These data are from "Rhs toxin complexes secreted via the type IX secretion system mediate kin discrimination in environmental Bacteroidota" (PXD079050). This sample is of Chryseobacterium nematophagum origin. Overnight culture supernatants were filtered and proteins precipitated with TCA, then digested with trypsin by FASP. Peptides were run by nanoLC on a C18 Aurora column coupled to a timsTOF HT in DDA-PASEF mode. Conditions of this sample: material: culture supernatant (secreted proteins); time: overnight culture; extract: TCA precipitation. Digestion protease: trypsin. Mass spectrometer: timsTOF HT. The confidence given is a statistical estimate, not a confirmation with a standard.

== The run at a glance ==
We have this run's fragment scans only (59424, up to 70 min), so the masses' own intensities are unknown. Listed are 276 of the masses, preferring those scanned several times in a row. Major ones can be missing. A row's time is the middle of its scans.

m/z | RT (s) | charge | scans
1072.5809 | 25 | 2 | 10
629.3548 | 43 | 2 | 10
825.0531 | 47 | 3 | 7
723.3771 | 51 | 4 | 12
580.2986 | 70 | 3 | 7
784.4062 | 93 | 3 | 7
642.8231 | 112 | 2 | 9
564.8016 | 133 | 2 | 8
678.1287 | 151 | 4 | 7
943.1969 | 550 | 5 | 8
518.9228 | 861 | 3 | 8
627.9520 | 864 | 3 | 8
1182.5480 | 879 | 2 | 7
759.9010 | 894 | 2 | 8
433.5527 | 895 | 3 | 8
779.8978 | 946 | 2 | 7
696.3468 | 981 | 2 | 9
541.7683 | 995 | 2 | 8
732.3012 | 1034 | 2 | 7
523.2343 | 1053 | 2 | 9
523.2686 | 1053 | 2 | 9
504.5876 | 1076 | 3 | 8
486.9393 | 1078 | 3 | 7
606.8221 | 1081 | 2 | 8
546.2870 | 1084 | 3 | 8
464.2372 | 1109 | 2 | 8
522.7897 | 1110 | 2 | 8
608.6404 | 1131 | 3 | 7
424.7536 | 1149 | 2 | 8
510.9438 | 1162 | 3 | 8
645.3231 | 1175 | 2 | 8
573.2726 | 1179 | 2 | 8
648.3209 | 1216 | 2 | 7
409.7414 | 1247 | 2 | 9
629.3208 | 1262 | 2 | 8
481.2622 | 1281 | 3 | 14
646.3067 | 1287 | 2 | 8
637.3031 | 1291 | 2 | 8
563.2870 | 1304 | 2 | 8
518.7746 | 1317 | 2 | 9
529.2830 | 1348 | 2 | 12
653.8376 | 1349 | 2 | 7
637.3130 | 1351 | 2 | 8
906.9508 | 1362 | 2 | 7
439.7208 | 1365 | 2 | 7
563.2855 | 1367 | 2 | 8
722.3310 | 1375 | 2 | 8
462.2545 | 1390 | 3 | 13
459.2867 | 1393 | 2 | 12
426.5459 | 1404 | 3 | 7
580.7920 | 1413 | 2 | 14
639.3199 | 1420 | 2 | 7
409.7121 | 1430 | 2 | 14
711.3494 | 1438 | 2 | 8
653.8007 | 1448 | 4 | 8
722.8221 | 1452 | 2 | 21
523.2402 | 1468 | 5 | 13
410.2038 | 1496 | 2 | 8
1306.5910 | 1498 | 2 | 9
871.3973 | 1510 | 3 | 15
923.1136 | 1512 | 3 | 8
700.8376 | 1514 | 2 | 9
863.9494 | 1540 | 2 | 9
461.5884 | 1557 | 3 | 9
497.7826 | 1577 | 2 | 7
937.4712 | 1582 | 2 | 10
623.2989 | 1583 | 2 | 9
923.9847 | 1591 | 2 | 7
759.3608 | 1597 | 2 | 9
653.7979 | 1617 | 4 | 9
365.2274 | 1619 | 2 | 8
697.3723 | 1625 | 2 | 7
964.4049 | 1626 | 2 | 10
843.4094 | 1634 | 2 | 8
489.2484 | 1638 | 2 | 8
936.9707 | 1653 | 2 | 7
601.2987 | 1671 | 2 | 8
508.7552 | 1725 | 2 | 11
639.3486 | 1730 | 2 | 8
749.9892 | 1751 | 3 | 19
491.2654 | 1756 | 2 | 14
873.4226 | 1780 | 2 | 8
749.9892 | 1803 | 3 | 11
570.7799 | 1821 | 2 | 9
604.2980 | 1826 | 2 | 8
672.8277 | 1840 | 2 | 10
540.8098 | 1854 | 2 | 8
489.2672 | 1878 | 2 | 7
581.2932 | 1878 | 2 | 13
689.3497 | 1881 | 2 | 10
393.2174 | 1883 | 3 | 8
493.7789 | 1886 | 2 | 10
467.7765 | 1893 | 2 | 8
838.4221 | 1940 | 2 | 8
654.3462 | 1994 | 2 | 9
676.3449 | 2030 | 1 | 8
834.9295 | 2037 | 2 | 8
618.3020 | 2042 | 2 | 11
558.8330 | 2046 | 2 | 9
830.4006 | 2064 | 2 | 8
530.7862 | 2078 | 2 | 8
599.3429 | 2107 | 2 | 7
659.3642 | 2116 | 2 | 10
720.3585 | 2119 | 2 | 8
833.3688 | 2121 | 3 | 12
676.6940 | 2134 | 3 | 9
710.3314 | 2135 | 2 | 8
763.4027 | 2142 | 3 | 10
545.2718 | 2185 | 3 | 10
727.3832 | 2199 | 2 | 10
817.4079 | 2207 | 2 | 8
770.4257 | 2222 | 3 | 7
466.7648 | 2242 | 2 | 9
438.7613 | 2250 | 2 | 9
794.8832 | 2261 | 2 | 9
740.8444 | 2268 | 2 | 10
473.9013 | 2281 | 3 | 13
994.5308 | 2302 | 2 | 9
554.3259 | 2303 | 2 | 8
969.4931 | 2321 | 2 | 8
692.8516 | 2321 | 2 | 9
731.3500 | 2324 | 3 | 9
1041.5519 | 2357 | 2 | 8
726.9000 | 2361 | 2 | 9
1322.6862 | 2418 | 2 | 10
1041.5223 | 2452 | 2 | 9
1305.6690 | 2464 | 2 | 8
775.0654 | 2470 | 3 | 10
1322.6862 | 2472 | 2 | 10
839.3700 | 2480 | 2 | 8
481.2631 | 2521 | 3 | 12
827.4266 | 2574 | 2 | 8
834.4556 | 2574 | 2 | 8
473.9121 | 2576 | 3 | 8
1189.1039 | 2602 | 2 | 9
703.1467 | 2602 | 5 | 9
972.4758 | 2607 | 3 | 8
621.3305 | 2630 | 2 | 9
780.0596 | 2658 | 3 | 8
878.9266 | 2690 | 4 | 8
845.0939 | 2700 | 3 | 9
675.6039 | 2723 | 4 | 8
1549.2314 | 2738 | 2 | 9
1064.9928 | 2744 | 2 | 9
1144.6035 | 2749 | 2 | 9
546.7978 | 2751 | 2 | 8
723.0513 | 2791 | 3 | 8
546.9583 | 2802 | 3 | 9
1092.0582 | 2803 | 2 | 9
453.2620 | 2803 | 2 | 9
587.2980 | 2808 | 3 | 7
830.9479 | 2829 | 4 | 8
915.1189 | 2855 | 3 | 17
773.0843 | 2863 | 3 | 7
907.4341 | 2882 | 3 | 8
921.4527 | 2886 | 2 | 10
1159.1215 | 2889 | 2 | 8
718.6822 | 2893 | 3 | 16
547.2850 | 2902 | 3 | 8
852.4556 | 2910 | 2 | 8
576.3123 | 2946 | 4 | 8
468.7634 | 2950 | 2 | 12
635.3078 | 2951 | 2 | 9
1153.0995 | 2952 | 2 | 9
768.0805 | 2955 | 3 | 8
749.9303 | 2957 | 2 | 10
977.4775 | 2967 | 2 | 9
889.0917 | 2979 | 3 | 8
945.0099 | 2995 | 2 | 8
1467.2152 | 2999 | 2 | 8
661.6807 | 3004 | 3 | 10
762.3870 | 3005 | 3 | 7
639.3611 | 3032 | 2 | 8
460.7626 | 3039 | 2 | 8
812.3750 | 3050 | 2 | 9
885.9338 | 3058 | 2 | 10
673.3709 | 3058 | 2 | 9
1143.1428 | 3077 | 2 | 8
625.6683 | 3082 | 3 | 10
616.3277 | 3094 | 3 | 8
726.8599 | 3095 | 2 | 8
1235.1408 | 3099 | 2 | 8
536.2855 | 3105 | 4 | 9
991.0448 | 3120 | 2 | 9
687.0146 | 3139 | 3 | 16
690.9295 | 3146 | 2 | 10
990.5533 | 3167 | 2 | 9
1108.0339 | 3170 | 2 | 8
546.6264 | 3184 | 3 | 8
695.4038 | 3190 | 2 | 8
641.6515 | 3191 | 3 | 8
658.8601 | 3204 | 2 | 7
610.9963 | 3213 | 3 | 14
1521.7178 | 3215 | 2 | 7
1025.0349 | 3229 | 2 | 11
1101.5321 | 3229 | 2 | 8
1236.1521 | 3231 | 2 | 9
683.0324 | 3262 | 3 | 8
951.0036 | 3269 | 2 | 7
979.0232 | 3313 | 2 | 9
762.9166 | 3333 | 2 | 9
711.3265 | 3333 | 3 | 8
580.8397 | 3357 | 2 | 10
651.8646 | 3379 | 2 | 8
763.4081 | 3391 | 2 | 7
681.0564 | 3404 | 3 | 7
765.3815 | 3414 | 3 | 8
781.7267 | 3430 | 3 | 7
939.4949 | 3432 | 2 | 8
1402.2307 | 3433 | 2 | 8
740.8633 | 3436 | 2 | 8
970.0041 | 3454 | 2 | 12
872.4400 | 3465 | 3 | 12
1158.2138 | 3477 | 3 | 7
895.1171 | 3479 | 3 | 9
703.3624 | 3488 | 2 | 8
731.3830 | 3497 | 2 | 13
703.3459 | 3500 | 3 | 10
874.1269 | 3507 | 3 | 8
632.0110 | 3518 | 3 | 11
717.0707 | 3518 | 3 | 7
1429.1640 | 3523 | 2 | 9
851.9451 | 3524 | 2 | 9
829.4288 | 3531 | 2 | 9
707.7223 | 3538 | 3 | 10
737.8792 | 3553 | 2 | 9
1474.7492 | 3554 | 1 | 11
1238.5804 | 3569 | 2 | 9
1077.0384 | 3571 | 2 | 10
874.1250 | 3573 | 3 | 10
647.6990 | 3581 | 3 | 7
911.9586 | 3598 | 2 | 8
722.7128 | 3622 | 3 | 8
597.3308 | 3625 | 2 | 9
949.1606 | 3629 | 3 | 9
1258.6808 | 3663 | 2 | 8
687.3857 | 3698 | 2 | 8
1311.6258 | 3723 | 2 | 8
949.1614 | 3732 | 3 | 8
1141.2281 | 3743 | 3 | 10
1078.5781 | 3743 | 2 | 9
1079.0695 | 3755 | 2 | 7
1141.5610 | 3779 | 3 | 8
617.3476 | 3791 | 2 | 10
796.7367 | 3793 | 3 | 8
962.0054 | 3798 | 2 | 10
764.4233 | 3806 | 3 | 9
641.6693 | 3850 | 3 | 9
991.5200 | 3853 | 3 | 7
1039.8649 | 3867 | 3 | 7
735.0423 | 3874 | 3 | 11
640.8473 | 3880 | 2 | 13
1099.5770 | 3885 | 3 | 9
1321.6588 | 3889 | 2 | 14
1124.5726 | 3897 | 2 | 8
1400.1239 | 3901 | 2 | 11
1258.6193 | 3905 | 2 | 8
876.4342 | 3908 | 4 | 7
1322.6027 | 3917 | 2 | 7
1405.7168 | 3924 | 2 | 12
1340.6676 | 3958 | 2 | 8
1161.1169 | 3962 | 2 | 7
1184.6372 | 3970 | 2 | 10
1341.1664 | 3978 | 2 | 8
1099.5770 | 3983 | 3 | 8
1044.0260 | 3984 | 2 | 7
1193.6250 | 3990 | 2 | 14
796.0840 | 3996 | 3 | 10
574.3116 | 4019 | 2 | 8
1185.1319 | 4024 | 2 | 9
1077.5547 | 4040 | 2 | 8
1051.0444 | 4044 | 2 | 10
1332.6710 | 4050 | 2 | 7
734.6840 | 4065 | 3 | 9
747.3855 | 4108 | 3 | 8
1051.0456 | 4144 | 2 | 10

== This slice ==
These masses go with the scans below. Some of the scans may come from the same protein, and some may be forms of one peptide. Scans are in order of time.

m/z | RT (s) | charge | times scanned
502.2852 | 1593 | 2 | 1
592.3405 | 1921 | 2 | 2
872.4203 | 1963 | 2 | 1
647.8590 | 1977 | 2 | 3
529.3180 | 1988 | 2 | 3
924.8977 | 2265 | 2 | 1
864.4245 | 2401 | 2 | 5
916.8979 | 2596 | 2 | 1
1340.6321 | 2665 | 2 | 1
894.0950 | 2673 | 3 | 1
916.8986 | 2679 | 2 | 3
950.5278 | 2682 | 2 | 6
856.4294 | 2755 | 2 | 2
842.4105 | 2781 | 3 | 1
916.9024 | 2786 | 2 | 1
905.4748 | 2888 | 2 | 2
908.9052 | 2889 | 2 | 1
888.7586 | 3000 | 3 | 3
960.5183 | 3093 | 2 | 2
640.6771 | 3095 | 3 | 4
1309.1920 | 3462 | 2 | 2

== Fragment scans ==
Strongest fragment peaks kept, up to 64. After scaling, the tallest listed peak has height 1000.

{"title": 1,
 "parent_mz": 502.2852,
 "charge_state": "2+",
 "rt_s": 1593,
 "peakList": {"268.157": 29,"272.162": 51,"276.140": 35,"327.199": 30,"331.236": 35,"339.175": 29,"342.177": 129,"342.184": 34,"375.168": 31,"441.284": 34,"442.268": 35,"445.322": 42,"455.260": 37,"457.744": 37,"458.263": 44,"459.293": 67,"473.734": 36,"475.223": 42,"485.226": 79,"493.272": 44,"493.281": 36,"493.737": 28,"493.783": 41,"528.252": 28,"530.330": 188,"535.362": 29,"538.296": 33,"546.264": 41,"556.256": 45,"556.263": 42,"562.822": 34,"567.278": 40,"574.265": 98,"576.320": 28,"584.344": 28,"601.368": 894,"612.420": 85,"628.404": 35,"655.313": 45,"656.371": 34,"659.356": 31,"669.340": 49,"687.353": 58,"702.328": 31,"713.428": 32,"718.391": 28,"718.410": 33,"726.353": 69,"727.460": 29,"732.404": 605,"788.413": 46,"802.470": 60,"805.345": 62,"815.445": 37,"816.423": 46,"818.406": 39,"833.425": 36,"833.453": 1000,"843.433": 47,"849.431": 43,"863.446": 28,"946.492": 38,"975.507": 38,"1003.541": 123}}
Peak annotations:
* 272.16 = b3
* 331.24 = y3
* 342.18 = int(AAQA)
* 375.17 = int(TMAA)
* 441.28 = y4-H2O
* 442.27 = y4-NH3
* 459.29 = y4
* 493.28 = precursor-H2O++
* 493.78 = precursor-H2O++ isotope
* 530.33 = y5
* 584.34 = y6-NH3
* 601.37 = y6
* 655.31 = b7-H2O
* 726.35 = b8-H2O
* 732.40 = y7
* 815.45 = y8-H2O
* 816.42 = y8-NH3
* 833.45 = y8
Peptide candidates:
- AVTMAAQAIK: high
Protein: acetyl-CoA C-acetyltransferase (D1632_11825, A0A3M7L8M0)

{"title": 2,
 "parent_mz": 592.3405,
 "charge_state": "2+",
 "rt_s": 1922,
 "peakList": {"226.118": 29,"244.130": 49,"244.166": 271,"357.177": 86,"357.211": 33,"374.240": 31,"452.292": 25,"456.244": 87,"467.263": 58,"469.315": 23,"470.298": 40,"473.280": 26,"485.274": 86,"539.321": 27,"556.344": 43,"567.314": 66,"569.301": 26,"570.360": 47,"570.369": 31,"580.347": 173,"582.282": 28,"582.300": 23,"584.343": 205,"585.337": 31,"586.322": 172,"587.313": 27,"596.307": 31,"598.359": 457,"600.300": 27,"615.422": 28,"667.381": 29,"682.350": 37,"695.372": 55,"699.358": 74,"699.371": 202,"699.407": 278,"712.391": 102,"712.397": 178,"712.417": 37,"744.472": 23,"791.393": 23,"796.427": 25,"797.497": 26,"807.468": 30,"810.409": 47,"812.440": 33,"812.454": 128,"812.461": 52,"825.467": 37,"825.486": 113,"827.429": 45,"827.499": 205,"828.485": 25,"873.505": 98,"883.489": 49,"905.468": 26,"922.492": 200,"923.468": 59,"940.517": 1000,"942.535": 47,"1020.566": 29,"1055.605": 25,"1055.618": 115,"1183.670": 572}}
Peak annotations:
* 244.13 = int(DK)
* 244.17 = y2
* 357.18 = b4
* 456.24 = int(INLD)
* 467.26 = b5-H2O
* 469.32 = int(KINL)
* 470.30 = int(LDKI)
* 485.27 = b5
* 569.30 = y5-NH3
* 570.36 = a6
* 580.35 = b6-H2O
* 586.32 = y5
* 598.36 = b6
* 695.37 = b7-NH3
* 699.41 = y6
* 712.40 = b7
* 807.47 = b8-H2O
* 825.49 = b8
* 827.50 = y7
* 922.49 = b9-H2O
* 923.47 = b9-NH3
* 940.52 = b9
* 942.54 = y8
* 1055.61 = y9
* 1183.67 = precursor
Peptide candidates:
- GALDKINLDPK: high
Protein: acetyl-CoA C-acetyltransferase (D1632_11825, A0A3M7L8M0)

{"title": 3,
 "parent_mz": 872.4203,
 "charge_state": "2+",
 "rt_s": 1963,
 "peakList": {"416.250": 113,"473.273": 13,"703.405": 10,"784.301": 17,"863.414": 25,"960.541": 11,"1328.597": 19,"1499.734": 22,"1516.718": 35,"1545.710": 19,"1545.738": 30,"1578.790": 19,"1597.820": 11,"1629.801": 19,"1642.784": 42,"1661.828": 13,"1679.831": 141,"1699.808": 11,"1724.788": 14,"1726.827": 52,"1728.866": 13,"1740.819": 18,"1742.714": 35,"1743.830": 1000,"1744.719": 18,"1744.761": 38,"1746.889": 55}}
Peak annotations:
* 416.25 = y4
* 703.41 = y7
* 784.30 = b7
* 863.41 = precursor-H2O++
* 960.54 = y10
* 1328.60 = b13
* 1545.74 = y15
* 1578.79 = y16-CH4SO
* 1642.78 = y16
* 1743.83 = precursor
Peptide candidates:
- TPM(+15.99)GSFM(+15.99)GSLSTVPATK: fairly high
Protein: acetyl-CoA C-acetyltransferase (D1632_11825, A0A3M7L8M0)

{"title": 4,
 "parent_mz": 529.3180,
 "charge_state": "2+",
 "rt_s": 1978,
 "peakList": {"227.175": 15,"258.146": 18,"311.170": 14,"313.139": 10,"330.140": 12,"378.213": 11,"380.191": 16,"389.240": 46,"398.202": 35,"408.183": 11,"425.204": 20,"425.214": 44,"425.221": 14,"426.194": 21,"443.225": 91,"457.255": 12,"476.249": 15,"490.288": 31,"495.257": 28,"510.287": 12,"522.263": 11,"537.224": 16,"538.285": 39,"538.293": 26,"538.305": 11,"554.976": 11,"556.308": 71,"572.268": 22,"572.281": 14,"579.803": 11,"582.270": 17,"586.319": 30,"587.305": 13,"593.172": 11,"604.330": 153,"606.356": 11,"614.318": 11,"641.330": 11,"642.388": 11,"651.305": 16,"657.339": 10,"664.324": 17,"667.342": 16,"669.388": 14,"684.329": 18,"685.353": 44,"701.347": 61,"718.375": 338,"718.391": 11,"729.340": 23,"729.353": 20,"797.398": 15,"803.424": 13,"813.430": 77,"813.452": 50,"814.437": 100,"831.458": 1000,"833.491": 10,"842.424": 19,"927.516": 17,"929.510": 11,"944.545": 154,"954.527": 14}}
Peak annotations:
* 227.18 = b2
* 258.15 = y2-H2O
* 330.14 = int(NNT)
* 389.24 = y3
* 443.23 = int(LNNT)
* 490.29 = y4
* 586.32 = y5-H2O
* 587.31 = y5-NH3
* 604.33 = y5
* 669.39 = b6
* 701.35 = y6-NH3
* 718.38 = y6
* 813.45 = y7-H2O
* 814.44 = y7-NH3
* 831.46 = y7
* 927.52 = y8-NH3
* 944.55 = y8
Peptide candidates:
- LILNNTLEK: high
Protein: Uncharacterized protein (D1632_12735, A0A3M7L8Y0)

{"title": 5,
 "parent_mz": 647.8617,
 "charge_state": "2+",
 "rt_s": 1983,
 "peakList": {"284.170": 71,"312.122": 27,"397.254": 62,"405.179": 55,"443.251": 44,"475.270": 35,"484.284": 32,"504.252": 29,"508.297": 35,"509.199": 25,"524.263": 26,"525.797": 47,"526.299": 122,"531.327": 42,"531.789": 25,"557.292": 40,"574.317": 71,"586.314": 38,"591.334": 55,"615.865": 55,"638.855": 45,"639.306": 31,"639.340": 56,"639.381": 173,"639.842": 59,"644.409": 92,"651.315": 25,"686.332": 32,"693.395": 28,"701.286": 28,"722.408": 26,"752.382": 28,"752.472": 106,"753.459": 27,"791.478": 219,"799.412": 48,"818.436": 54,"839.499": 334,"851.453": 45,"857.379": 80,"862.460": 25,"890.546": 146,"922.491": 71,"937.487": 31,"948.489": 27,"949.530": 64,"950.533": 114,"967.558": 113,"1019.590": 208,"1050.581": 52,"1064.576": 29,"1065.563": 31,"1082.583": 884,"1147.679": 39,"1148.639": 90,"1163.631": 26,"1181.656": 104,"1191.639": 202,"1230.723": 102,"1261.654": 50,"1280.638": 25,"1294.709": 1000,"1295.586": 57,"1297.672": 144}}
Peak annotations:
* 405.18 = b3
* 504.25 = b4
* 531.33 = y5
* 615.87 = precursor-CH4SO++
* 638.86 = precursor-H2O++
* 639.34 = precursor-NH3++
* 639.84 = precursor-NH3++ isotope
* 644.41 = y6
* 651.32 = b5
* 791.48 = y7
* 890.55 = y8
* 1019.59 = y9
* 1147.68 = y10
Peptide candidates:
- M(+15.99)KEVFIVSAVR: high
Protein: acetyl-CoA C-acetyltransferase (D1632_11825, A0A3M7L8M0)
Likely also present: FPKAEFVEVTK [z=2] - y6 722.41, y7 851.45, y8 922.49, b8 948.49, y9 1050.58

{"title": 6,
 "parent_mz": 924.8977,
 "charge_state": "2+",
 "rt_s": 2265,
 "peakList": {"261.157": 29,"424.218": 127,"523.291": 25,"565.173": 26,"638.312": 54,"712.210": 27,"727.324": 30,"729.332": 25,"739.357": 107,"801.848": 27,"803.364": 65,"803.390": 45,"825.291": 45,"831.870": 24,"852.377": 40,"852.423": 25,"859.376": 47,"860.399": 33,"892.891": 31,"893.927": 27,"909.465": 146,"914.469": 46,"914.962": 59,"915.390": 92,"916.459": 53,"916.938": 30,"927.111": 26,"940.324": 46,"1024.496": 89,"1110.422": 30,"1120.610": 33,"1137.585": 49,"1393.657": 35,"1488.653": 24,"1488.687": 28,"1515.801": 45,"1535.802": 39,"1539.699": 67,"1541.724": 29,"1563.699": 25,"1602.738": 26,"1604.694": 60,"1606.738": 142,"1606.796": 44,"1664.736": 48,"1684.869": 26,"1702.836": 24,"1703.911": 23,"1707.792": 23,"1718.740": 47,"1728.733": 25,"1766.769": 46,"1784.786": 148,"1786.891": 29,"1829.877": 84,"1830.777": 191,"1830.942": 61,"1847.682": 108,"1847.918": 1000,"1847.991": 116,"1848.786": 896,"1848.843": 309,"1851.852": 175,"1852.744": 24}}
Peak annotations:
* 261.16 = y2
* 424.22 = y3
* 523.29 = y4
* 565.17 = b5
* 638.31 = y5
* 712.21 = b6
* 739.36 = y6
* 825.29 = b7
* 859.38 = y15++
* 892.89 = precursor-CH4SO++
* 909.47 = y8
* 940.32 = b8
* 1024.50 = y9
* 1110.42 = b10
* 1137.59 = y10
* 1488.69 = y13
* 1539.70 = y14-CH4SO
* 1848.79 = precursor
Peptide candidates:
- MNDGM(+15.99)M(+15.99)LDGLTDVYNK: fairly high
Protein: acetyl-CoA C-acetyltransferase (D1632_11825, A0A3M7L8M0)

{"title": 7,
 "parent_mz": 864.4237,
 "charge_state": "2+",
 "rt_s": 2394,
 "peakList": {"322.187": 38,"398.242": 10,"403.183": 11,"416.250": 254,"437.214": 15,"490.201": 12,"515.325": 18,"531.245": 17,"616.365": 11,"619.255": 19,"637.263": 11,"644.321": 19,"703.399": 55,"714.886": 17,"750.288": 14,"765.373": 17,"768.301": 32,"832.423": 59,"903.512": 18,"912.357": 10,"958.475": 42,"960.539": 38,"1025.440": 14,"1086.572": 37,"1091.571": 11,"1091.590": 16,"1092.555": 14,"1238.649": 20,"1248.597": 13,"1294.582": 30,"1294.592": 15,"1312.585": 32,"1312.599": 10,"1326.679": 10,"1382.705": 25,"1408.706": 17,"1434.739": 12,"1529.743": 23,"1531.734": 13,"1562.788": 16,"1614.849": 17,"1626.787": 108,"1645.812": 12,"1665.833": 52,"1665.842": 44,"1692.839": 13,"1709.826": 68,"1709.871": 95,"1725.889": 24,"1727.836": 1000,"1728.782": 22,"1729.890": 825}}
Compared with scan 3, this peptide measures about 15.99 Da lighter. The peaks in common include that scan's y4, y7 and y10. Shifted by that mass: scan 3's b7 to 768.30, b13 to 1312.59, y15 to 1529.74, y16 to 1626.79.
Peak annotations:
* 398.24 = y4-H2O
* 416.25 = y4
* 490.20 = b5
* 515.33 = y5
* 616.37 = y6
* 619.26 = b6-H2O
* 637.26 = b6
* 703.40 = y7
* 750.29 = b7-H2O
* 765.37 = y15++
* 768.30 = b7
* 832.42 = precursor-CH4SO++
* 903.51 = y9
* 912.36 = b9
* 960.54 = y10
* 1025.44 = b10
* 1091.57 = y11
* 1238.65 = y12
* 1248.60 = b13-CH4SO
* 1294.58 = b13-H2O
* 1312.59 = b13
* 1382.71 = y14
* 1529.74 = y15
* 1562.79 = y16-CH4SO
* 1626.79 = y16
* 1727.84 = precursor
Peptide candidates:
- TPM(+15.99)GSFMGSLSTVPATK: high
Protein: acetyl-CoA C-acetyltransferase (D1632_11825, A0A3M7L8M0)

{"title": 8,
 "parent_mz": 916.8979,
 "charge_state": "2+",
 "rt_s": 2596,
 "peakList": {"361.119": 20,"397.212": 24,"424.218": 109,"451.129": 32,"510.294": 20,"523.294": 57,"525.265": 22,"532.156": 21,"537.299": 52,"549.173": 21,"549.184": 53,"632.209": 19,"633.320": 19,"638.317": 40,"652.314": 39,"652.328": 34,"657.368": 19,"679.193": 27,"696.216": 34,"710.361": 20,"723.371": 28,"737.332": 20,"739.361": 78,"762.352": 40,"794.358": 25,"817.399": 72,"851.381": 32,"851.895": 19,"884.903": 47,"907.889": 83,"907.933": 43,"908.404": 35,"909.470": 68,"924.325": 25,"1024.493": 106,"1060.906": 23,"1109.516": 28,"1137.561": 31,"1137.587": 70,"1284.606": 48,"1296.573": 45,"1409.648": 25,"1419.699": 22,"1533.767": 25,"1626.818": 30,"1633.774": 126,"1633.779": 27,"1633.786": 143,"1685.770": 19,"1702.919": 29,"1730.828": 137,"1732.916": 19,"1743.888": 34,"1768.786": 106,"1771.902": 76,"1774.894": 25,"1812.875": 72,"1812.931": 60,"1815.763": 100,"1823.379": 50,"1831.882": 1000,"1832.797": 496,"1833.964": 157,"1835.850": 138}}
Compared with scan 6, the neutral mass is about 16.00 Da lighter. Shared peaks include scan 6's y3, y4, y5, y6, y8, y9 and y10. Moved by the same mass, divided by the ion's charge: scan 6's b5 to 549.18, b6 to 696.22, b8 to 924.33, y15++ to 851.38.
Peak annotations:
* 361.12 = b3
* 424.22 = y3
* 523.29 = y4
* 532.16 = b5-NH3
* 549.18 = b5
* 638.32 = y5
* 679.19 = b6-NH3
* 696.22 = b6
* 739.36 = y6
* 794.36 = y14++
* 851.38 = y15++
* 884.90 = precursor-CH4SO++
* 907.89 = precursor-H2O++
* 909.47 = y8
* 924.33 = b8
* 1024.49 = y9
* 1137.59 = y10
* 1284.61 = y11
* 1832.80 = precursor
Peptide candidates:
- MNDGMM(+15.99)LDGLTDVYNK: high
Protein: acetyl-CoA C-acetyltransferase (D1632_11825, A0A3M7L8M0)

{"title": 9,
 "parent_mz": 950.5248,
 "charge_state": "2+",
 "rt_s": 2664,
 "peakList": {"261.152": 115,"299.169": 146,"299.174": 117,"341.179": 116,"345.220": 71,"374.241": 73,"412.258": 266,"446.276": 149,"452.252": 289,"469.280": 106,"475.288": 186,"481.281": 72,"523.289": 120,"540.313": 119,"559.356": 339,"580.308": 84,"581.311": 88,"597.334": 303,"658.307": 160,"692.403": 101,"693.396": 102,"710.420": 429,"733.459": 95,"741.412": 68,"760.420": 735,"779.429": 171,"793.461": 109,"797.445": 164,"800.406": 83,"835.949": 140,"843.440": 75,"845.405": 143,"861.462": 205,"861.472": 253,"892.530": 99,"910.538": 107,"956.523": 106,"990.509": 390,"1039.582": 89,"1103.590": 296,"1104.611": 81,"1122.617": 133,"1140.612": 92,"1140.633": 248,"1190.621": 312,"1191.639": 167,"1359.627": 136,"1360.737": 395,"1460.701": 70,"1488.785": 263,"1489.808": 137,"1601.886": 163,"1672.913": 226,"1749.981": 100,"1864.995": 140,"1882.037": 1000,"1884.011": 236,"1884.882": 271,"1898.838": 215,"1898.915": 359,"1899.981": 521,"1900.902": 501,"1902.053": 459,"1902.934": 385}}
Peak annotations:
* 261.15 = y2
* 299.17 = b3
* 374.24 = y3
* 412.26 = b4
* 452.25 = b5-NH3
* 469.28 = b5
* 475.29 = y4
* 523.29 = b6-NH3
* 540.31 = b6
* 580.31 = b7-NH3
* 597.33 = b7
* 692.40 = b8-H2O
* 693.40 = b8-NH3
* 710.42 = b8
* 760.42 = y7
* 779.43 = b9-H2O
* 797.45 = b9
* 861.47 = y8
* 892.53 = b10-H2O
* 910.54 = b10
* 990.51 = y9
* 1039.58 = b11
* 1103.59 = y10
* 1122.62 = b12-H2O
* 1140.63 = b12
* 1190.62 = y11
* 1360.74 = y13
* 1488.79 = y15
* 1601.89 = y16
* 1672.91 = y17
Peptide candidates:
- QVALGAGLSIETPSTTINK: high
Protein: acetyl-CoA C-acetyltransferase (D1632_11825, A0A3M7L8M0)

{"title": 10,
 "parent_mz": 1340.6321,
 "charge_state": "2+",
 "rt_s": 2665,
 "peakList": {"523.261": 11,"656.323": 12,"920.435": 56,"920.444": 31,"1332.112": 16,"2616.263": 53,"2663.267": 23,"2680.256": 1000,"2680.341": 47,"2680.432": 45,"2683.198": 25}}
Peak annotations:
* 523.26 = y4
* 656.32 = b7
* 920.44 = y7
* 1332.11 = precursor-NH3++
* 2680.26 = precursor
Peptide candidates:
- AGDADIIVAGGMENM(+15.99)SLVPHYYNAR: very low
- AGDADIIVAGGM(+15.99)ENMSLVPHYYNAR: very low
Same sequence; the site is what is uncertain.
Protein: acetyl-CoA C-acetyltransferase (D1632_11825, A0A3M7L8M0), if the peptide is right

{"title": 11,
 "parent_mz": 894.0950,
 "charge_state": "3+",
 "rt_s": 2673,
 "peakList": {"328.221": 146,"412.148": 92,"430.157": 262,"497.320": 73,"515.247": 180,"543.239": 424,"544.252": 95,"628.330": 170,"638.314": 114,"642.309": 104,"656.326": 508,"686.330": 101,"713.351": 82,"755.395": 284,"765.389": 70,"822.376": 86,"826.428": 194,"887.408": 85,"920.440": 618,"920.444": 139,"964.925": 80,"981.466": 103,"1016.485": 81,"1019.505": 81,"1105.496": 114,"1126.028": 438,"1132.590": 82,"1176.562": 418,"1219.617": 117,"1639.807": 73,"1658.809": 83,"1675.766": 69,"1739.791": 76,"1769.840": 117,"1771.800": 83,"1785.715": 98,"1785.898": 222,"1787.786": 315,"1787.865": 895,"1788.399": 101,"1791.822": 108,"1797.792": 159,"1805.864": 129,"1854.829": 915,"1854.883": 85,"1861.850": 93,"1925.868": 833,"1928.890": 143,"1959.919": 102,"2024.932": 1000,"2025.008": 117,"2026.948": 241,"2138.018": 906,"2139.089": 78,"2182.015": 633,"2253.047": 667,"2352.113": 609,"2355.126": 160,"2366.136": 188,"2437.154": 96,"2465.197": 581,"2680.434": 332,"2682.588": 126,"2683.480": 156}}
Peak annotations:
* 412.15 = b5-H2O
* 430.16 = b5
* 515.25 = a6
* 543.24 = b6
* 628.33 = a7
* 638.31 = b7-H2O
* 656.33 = b7
* 686.33 = y5
* 755.40 = b8
* 826.43 = b9
* 920.44 = y7
* 1019.51 = y8
* 1132.59 = y9
* 1219.62 = y10
* 1797.79 = y15
* 1854.83 = y16
* 1925.87 = y17
* 2024.93 = y18
* 2138.02 = y19
* 2366.14 = y21
* 2437.15 = y22
Peptide candidates:
- AGDADIIVAGGMENM(+15.99)SLVPHYYNAR: medium
- AGDADIIVAGGM(+15.99)ENMSLVPHYYNAR: very low
Same sequence; the site is what is uncertain.
Protein: acetyl-CoA C-acetyltransferase (D1632_11825, A0A3M7L8M0)

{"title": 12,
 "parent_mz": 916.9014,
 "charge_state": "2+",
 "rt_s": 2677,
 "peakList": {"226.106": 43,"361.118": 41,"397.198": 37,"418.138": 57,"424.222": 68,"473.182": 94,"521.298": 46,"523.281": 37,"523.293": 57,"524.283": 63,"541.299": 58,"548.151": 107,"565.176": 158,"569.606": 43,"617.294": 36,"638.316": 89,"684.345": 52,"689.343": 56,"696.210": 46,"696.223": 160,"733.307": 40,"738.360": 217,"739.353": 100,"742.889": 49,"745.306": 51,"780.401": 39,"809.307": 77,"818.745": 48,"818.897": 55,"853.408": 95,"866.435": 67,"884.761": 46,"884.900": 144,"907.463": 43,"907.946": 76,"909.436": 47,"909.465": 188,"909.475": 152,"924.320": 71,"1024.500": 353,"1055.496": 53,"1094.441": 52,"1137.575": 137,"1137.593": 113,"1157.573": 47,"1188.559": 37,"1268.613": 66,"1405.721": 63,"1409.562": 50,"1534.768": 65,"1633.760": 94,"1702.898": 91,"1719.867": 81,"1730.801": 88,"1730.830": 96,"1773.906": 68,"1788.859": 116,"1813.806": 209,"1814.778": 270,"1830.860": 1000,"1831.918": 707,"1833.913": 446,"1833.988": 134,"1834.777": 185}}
The same precursor as scan 8. A modification may sit on another residue here, which would move the fragments between the two sites. Shared peaks include scan 8's b8, y3, y4, y5, y6, y8, y9 and y10.
Peak annotations:
* 361.12 = b3
* 418.14 = b4
* 424.22 = y3
* 523.29 = y4
* 548.15 = b5-NH3
* 565.18 = b5
* 638.32 = y5
* 696.21 = b6
* 739.35 = y6
* 809.31 = b7
* 884.90 = precursor-CH4SO++
* 909.47 = y8
* 924.32 = b8
* 1024.50 = y9
* 1094.44 = b10
* 1137.58 = y10
* 1268.61 = y11
* 1409.56 = b13
Peptide candidates:
- MNDGM(+15.99)MLDGLTDVYNK: high
Protein: acetyl-CoA C-acetyltransferase (D1632_11825, A0A3M7L8M0)

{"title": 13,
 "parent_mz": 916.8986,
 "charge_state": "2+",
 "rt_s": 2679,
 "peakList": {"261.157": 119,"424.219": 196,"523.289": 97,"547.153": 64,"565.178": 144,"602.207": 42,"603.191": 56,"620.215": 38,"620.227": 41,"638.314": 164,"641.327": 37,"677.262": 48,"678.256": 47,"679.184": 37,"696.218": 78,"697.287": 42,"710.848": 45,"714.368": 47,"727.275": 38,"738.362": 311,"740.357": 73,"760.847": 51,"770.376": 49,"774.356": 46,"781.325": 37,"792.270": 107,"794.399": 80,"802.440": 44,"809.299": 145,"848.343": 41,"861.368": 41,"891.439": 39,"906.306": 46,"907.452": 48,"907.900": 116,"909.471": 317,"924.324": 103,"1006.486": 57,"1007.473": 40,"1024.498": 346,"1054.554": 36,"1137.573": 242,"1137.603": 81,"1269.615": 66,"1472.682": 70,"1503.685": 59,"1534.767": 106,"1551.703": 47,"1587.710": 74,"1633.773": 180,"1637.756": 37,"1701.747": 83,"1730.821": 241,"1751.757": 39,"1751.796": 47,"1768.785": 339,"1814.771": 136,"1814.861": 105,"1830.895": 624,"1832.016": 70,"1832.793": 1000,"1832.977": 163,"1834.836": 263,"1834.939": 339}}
The same precursor as scan 8. A modification may sit on another residue here, which would move the fragments between the two sites. Shared peaks include scan 8's b6, b8, y3, y4, y5, y8, y9 and y10.
Peak annotations:
* 261.16 = y2
* 424.22 = y3
* 523.29 = y4
* 565.18 = b5
* 638.31 = y5
* 679.18 = b6-NH3
* 696.22 = b6
* 792.27 = b7-NH3
* 809.30 = b7
* 906.31 = b8-H2O
* 907.90 = precursor-H2O++
* 909.47 = y8
* 924.32 = b8
* 1006.49 = y9-H2O
* 1007.47 = y9-NH3
* 1024.50 = y9
* 1137.57 = y10
* 1472.68 = y13
* 1587.71 = y14
* 1637.76 = y15-CH4SO
* 1701.75 = y15
* 1832.79 = precursor
Peptide candidates:
- MNDGM(+15.99)MLDGLTDVYNK: fairly high
- MNDGMM(+15.99)LDGLTDVYNK: very low
Same sequence; the site is what is uncertain.
Protein: acetyl-CoA C-acetyltransferase (D1632_11825, A0A3M7L8M0)

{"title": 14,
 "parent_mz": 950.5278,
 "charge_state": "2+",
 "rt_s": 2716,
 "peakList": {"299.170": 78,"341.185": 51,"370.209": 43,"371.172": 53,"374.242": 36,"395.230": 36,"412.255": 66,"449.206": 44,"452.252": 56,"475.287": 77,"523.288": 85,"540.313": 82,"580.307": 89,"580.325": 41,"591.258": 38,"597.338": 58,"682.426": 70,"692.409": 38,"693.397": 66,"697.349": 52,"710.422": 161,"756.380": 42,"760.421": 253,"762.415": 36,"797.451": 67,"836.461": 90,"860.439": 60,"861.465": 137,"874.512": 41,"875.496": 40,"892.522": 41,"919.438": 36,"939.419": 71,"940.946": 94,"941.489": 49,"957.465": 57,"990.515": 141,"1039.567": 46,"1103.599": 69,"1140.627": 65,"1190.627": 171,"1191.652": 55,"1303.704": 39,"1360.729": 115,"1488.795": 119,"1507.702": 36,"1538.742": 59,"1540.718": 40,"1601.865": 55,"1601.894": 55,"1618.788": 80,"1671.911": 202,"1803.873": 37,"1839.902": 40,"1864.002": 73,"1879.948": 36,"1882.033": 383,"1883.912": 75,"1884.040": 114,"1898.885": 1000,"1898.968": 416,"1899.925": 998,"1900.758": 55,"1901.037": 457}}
The same precursor as scan 9. Shared peaks include scan 9's y7, y8, y9, y10, y11, y13, y15 and y16.
Peak annotations:
* 299.17 = b3
* 374.24 = y3
* 395.23 = b4-NH3
* 412.26 = b4
* 452.25 = b5-NH3
* 475.29 = y4
* 523.29 = b6-NH3
* 540.31 = b6
* 580.31 = b7-NH3
* 597.34 = b7
* 682.43 = a8
* 692.41 = b8-H2O
* 693.40 = b8-NH3
* 710.42 = b8
* 760.42 = y7
* 797.45 = b9
* 861.47 = y8
* 892.52 = b10-H2O
* 990.52 = y9
* 1039.57 = b11
* 1103.60 = y10
* 1140.63 = b12
* 1190.63 = y11
* 1303.70 = y12
* 1360.73 = y13
* 1488.80 = y15
* 1601.87 = y16
Peptide candidates:
- QVALGAGLSIETPSTTINK: high
Protein: acetyl-CoA C-acetyltransferase (D1632_11825, A0A3M7L8M0)

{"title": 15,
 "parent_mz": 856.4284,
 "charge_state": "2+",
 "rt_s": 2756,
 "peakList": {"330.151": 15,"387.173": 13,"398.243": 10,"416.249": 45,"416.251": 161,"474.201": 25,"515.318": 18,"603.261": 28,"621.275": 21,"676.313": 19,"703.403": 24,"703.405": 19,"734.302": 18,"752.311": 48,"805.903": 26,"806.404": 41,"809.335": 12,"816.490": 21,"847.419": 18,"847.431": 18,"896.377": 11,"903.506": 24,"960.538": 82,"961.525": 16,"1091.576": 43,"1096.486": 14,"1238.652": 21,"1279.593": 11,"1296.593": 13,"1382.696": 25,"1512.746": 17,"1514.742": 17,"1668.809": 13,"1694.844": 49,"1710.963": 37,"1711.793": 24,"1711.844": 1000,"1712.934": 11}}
Against scan 7, the neutral mass is about 15.99 Da lighter. Shared peaks include scan 7's y4, y5, y7, y9, y10, y11, y12 and y14. Shifted by that mass: that scan's b5 to 474.20, b6 to 621.28, b7 to 752.31, b9 to 896.38, b13 to 1296.59.
Peak annotations:
* 330.15 = b3
* 387.17 = b4
* 398.24 = y4-H2O
* 416.25 = y4
* 474.20 = b5
* 515.32 = y5
* 603.26 = b6-H2O
* 621.28 = b6
* 703.40 = y7
* 734.30 = b7-H2O
* 752.31 = b7
* 805.90 = y16++
* 806.40 = y16++ isotope
* 809.34 = b8
* 816.49 = y8
* 847.42 = precursor-H2O++
* 896.38 = b9
* 903.51 = y9
* 960.54 = y10
* 1091.58 = y11
* 1096.49 = b11
* 1238.65 = y12
* 1296.59 = b13
* 1382.70 = y14
* 1711.84 = precursor
Peptide candidates:
- TPMGSFMGSLSTVPATK: high
Protein: acetyl-CoA C-acetyltransferase (D1632_11825, A0A3M7L8M0)

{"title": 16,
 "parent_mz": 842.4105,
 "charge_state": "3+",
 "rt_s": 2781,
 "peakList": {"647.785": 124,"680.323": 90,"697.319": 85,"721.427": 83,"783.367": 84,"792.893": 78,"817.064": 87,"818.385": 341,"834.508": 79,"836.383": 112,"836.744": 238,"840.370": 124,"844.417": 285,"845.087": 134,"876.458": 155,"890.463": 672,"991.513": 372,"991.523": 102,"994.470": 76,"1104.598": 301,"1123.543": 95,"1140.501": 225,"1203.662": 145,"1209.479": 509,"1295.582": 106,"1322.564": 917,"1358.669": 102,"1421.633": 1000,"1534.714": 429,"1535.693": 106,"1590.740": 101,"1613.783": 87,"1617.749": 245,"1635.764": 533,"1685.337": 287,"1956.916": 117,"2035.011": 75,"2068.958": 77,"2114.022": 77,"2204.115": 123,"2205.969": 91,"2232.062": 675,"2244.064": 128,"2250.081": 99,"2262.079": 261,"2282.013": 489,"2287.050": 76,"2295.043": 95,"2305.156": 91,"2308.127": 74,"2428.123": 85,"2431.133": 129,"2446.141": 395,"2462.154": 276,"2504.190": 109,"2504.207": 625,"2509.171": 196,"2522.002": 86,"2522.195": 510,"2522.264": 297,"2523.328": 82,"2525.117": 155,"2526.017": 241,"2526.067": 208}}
Peak annotations:
* 680.32 = y6
* 818.39 = b15++
* 890.46 = y8
* 991.51 = y9
* 1104.60 = y10
* 1203.66 = y11
* 1209.48 = b11
* 1322.56 = b12
* 1421.63 = b13
* 1534.71 = b14
* 1617.75 = b15-H2O
* 1635.76 = b15
Peptide candidates:
- DHSSDHSSLENLVLTPLPDGTYK: fairly high
Protein: Uncharacterized protein (D1632_12735, A0A3M7L8Y0)

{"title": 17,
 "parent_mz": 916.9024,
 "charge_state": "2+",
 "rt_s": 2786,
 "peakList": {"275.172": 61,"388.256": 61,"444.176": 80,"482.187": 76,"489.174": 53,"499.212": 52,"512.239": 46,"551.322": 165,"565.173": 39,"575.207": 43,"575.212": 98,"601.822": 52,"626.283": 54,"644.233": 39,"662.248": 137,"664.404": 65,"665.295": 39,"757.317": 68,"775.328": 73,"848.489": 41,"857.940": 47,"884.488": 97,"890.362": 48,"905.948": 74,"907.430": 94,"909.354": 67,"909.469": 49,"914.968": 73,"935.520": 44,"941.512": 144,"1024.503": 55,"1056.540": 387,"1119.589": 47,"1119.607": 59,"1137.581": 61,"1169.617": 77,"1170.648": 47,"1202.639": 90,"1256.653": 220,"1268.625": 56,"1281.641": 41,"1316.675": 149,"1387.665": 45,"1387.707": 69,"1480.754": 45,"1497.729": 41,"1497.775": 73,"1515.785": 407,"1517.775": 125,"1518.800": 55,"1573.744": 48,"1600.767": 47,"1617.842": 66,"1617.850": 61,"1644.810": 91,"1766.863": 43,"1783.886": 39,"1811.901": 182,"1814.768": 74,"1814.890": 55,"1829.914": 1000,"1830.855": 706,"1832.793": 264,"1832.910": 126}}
The same precursor as scan 12, but 2 min later. The peaks in common include scan 12's b5, y8, y9, y10 and y11.
Peak annotations:
* 565.17 = b5
* 909.47 = y8
* 1024.50 = y9
* 1137.58 = y10
* 1268.63 = y11
* 1832.79 = precursor
Peptide candidates:
- MNDGM(+15.99)MLDGLTDVYNK: medium
- M(+15.99)NDGMMLDGLTDVYNK: very low
Same sequence; the site is what is uncertain.
Protein: acetyl-CoA C-acetyltransferase (D1632_11825, A0A3M7L8M0)
Likely also present: GEADAMSLDGGYLYIAGK [z=2] - y3 275.17, y4 388.26, b5 444.18, y5 551.32, b6 575.21, b7 662.25, y6 664.40, b8 775.33, y8 884.49, b9 890.36, y9 941.51, y10 1056.54, y11 1169.62, y12 1256.65

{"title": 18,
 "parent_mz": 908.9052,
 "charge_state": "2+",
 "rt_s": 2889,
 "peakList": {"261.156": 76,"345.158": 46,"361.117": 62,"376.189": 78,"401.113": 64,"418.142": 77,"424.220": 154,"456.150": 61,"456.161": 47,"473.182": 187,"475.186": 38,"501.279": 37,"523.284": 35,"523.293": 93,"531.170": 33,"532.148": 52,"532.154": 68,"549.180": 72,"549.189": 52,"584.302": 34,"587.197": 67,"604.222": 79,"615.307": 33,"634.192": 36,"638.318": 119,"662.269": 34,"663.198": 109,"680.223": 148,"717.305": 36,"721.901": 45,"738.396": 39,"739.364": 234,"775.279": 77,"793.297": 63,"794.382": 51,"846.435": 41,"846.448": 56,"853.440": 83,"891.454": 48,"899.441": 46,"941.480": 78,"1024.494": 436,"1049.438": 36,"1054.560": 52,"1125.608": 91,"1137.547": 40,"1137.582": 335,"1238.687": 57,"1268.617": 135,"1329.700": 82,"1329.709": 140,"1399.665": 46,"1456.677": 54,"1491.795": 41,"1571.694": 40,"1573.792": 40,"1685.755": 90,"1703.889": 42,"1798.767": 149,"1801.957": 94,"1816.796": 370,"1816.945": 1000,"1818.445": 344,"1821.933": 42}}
Compared with scan 8, the neutral mass is about 15.99 Da lighter. The peaks in common include that scan's b3, b5, y3, y4, y5, y6, y9 and y10. Shifted by that mass: scan 8's b6 to 680.22, y11 to 1268.62.
Peak annotations:
* 261.16 = y2
* 361.12 = b3
* 401.11 = b4-NH3
* 418.14 = b4
* 424.22 = y3
* 523.28 = y4
* 531.17 = b5-H2O
* 532.15 = b5-NH3
* 549.18 = b5
* 638.32 = y5
* 663.20 = b6-NH3
* 680.22 = b6
* 739.36 = y6
* 775.28 = b7-H2O
* 793.30 = b7
* 891.45 = y8-H2O
* 1024.49 = y9
* 1137.58 = y10
* 1268.62 = y11
* 1399.67 = y12
* 1456.68 = y13
* 1571.69 = y14
* 1685.76 = y15
* 1816.80 = precursor
Peptide candidates:
- MNDGMMLDGLTDVYNK: high
Protein: acetyl-CoA C-acetyltransferase (D1632_11825, A0A3M7L8M0)

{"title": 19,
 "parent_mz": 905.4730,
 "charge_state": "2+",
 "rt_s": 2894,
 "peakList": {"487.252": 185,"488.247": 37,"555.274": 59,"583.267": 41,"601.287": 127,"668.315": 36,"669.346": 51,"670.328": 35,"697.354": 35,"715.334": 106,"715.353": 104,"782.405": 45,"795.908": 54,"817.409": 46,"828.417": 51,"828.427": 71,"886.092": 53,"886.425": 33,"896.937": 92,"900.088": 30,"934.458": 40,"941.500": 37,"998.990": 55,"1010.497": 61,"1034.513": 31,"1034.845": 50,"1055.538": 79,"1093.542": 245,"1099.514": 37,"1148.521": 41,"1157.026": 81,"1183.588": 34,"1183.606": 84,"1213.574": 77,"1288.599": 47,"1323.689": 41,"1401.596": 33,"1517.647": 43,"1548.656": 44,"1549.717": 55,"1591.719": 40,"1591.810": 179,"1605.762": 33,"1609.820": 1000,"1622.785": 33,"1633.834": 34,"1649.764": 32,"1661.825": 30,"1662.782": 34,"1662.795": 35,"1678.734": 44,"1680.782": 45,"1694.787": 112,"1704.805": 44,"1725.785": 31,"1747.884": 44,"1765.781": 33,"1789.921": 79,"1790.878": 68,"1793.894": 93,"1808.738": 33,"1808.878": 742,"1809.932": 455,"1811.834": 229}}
Peak annotations:
* 487.25 = y4
* 555.27 = int(PTDLQ)
* 601.29 = y5
* 697.35 = y12-H2O++
* 715.33 = y6
* 828.42 = y7
* 941.50 = y8
* 1055.54 = y9
* 1183.61 = y10
* 1323.69 = b12
* 1591.81 = y14-H2O
* 1609.82 = y14
* 1809.93 = precursor
Peptide candidates:
- SLPTDLQNLINNPENK: high
Protein: Uncharacterized protein (D1632_12735, A0A3M7L8Y0)

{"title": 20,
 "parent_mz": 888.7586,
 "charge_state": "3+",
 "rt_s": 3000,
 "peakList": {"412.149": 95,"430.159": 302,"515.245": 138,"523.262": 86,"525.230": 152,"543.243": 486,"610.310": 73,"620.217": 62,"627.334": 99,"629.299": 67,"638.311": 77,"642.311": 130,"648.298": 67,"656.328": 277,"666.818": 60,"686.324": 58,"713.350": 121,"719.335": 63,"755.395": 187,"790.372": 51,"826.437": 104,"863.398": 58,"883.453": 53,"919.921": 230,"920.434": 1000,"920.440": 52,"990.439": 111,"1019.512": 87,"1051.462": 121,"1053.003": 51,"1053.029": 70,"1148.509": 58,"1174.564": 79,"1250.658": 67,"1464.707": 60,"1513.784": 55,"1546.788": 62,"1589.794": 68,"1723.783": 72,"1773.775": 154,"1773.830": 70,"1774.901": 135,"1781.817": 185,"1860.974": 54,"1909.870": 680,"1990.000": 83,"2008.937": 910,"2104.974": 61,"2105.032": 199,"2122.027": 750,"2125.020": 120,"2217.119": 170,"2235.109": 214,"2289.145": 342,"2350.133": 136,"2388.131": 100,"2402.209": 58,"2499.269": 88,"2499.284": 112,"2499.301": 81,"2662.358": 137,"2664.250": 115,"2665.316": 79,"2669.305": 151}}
Peak annotations:
* 412.15 = b5-H2O
* 430.16 = b5
* 515.25 = a6
* 523.26 = y4
* 525.23 = b6-H2O
* 543.24 = b6
* 610.31 = y10++
* 638.31 = b7-H2O
* 656.33 = b7
* 686.32 = y5
* 755.40 = b8
* 826.44 = b9
* 883.45 = b10
* 919.92 = y16++
* 920.44 = y7
* 1019.51 = y8
* 1053.00 = y19-NH3++
* 1464.71 = y12
* 1781.82 = y15
* 1909.87 = y17
* 2008.94 = y18
* 2122.03 = y19
* 2217.12 = y20-H2O
* 2235.11 = y20
* 2350.13 = y21
* 2664.25 = precursor
Peptide candidates:
- AGDADIIVAGGMENMSLVPHYYNAR: high
Protein: acetyl-CoA C-acetyltransferase (D1632_11825, A0A3M7L8M0)

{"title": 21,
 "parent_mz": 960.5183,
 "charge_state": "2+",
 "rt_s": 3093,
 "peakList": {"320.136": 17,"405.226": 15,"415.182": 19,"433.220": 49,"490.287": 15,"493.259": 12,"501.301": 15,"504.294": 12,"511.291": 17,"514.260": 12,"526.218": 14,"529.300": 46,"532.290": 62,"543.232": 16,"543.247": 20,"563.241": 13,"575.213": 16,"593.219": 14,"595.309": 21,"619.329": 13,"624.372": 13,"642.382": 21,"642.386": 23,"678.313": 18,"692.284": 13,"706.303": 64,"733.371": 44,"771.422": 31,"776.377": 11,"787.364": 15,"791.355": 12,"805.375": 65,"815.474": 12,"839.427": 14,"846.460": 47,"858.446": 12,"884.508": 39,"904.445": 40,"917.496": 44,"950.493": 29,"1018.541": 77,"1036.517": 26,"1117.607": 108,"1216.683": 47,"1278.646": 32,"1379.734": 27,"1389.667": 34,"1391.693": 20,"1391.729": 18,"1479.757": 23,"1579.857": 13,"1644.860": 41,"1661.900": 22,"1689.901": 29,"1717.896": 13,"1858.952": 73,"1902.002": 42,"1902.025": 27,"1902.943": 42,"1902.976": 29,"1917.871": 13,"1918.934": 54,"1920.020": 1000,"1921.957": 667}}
Peak annotations:
* 493.26 = y5
* 501.30 = a5
* 511.29 = b5-H2O
* 529.30 = b5
* 624.37 = b6-H2O
* 642.38 = b6
* 771.42 = b7
* 884.51 = b8
* 1036.52 = y10
* 1278.65 = y12
* 1391.73 = y13
* 1717.90 = y16-NH3
* 1920.02 = precursor
Peptide candidates:
- GKETIIELSDDILTSASK: fairly high
Protein: Uncharacterized protein (D1632_12735, A0A3M7L8Y0)
Likely also present: IEGDQYVVTAINETLEK [z=2] - b4 415.18, y4 490.29, y5 619.33, b6 706.30, y6 733.37, b7 805.38, y7 846.46, b8 904.45, y8 917.50, y9 1018.54, y10 1117.61, y11 1216.68, y12 1379.73

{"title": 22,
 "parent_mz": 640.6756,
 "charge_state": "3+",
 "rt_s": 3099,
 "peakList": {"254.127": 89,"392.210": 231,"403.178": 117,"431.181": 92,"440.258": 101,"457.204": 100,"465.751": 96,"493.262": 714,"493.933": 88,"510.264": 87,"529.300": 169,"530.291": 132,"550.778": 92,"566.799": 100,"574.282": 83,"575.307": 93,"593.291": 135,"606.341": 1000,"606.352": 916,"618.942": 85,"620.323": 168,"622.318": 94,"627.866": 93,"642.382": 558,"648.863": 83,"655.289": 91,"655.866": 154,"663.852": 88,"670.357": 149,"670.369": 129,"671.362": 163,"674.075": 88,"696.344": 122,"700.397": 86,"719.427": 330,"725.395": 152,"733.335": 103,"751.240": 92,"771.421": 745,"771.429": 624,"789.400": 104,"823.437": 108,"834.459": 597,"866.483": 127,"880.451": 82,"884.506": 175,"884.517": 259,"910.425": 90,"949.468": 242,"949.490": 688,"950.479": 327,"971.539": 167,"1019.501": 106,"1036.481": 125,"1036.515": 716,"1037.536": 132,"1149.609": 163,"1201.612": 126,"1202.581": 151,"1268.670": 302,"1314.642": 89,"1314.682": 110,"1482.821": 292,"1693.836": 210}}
The same neutral mass as scan 21, at another charge and at about the same time. Shared peaks include scan 21's b5, b6, b7, b8, y5 and y10.
Peak annotations:
* 392.21 = y4
* 431.18 = int(LSDD)
* 493.26 = y5
* 529.30 = b5
* 566.80 = y11-NH3++
* 575.31 = y11++
* 606.34 = y6
* 642.38 = b6
* 719.43 = y7
* 771.42 = b7
* 834.46 = y8
* 866.48 = b8-H2O
* 884.51 = b8
* 949.49 = y9
* 971.54 = b9
* 1019.50 = y10-NH3
* 1036.52 = y10
* 1149.61 = y11
* 1201.61 = b11
* 1314.68 = b12
Peptide candidates:
- GKETIIELSDDILTSASK: high
Protein: Uncharacterized protein (D1632_12735, A0A3M7L8Y0)

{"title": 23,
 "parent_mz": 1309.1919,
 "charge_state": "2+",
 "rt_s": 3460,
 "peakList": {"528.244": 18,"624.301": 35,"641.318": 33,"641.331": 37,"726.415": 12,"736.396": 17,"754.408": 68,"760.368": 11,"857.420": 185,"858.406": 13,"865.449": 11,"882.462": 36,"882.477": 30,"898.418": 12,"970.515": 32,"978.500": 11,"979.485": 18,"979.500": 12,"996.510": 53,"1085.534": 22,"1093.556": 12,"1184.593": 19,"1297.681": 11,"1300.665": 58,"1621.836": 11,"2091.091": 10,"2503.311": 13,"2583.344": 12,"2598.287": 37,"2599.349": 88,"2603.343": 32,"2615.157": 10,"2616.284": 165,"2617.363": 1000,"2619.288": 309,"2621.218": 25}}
Peak annotations:
* 528.24 = b5
* 624.30 = b6-NH3
* 641.33 = b6
* 726.42 = a7
* 736.40 = b7-H2O
* 754.41 = b7
* 760.37 = y6
* 857.42 = y7
* 865.45 = b8-NH3
* 882.46 = b8
* 970.52 = y8
* 978.50 = b9-H2O
* 979.49 = b9-NH3
* 979.50 = b9-H2O isotope
* 996.51 = b9
* 1085.53 = y9
* 1093.56 = b10
* 1184.59 = y10
* 1297.68 = y11
* 1300.67 = precursor-NH3++
* 1621.84 = y14
* 2503.31 = y22
* 2617.36 = precursor
Peptide candidates:
- NLNDALIQNPNLLVDIPC(+57.02)NELPK: high
Protein: Uncharacterized protein (D1632_12735, A0A3M7L8Y0)

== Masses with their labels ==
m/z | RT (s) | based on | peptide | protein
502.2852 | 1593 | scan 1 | AVTMAAQAIK | acetyl-CoA C-acetyltransferase (A0A3M7L8M0)
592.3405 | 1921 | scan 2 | GALDKINLDPK | acetyl-CoA C-acetyltransferase (A0A3M7L8M0)
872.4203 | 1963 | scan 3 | TPM(+15.99)GSFM(+15.99)GSLSTVPATK | acetyl-CoA C-acetyltransferase (A0A3M7L8M0)
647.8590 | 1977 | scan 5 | M(+15.99)KEVFIVSAVR | acetyl-CoA C-acetyltransferase (A0A3M7L8M0)
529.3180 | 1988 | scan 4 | LILNNTLEK | Uncharacterized protein (A0A3M7L8Y0)
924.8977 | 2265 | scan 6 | MNDGM(+15.99)M(+15.99)LDGLTDVYNK | acetyl-CoA C-acetyltransferase (A0A3M7L8M0)
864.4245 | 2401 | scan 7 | TPM(+15.99)GSFMGSLSTVPATK | acetyl-CoA C-acetyltransferase (A0A3M7L8M0)
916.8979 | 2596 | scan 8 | MNDGMM(+15.99)LDGLTDVYNK | acetyl-CoA C-acetyltransferase (A0A3M7L8M0)
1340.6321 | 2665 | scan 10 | AGDADIIVAGGMENM(+15.99)SLVPHYYNAR (only a guess) | acetyl-CoA C-acetyltransferase (A0A3M7L8M0), if the peptide is right
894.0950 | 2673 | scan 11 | AGDADIIVAGGMENM(+15.99)SLVPHYYNAR (site uncertain) | acetyl-CoA C-acetyltransferase (A0A3M7L8M0)
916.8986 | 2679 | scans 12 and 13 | MNDGM(+15.99)MLDGLTDVYNK | acetyl-CoA C-acetyltransferase (A0A3M7L8M0)
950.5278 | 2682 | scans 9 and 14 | QVALGAGLSIETPSTTINK | acetyl-CoA C-acetyltransferase (A0A3M7L8M0)
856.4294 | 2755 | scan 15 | TPMGSFMGSLSTVPATK | acetyl-CoA C-acetyltransferase (A0A3M7L8M0)
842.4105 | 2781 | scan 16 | DHSSDHSSLENLVLTPLPDGTYK | Uncharacterized protein (A0A3M7L8Y0)
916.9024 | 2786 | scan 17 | MNDGM(+15.99)MLDGLTDVYNK (site uncertain) | acetyl-CoA C-acetyltransferase (A0A3M7L8M0)
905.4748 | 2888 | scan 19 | SLPTDLQNLINNPENK | Uncharacterized protein (A0A3M7L8Y0)
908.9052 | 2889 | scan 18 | MNDGMMLDGLTDVYNK | acetyl-CoA C-acetyltransferase (A0A3M7L8M0)
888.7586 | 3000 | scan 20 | AGDADIIVAGGMENMSLVPHYYNAR | acetyl-CoA C-acetyltransferase (A0A3M7L8M0)
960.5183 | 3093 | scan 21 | GKETIIELSDDILTSASK | Uncharacterized protein (A0A3M7L8Y0)
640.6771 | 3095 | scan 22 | GKETIIELSDDILTSASK | Uncharacterized protein (A0A3M7L8Y0)
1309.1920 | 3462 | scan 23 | NLNDALIQNPNLLVDIPC(+57.02)NELPK | Uncharacterized protein (A0A3M7L8Y0)

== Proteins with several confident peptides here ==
- Scans 1, 2, 3, 5, 6, 7, 8, 9, 11, 12, 13, 14, 15, 17, 18 and 20: 7 peptides of acetyl-CoA C-acetyltransferase (D1632_11825, A0A3M7L8M0). These scans cover residues 1-28, 36-46, 68-86, 94-128 and 138-153 of its 392 residues. Scan 10 may belong here too.
- Scans 4, 16, 19, 21, 22 and 23: 5 peptides of Uncharacterized protein (D1632_12735, A0A3M7L8Y0). These scans cover residues 28-36, 81-103, 129-146, 277-292 and 361-383 of its 635 residues.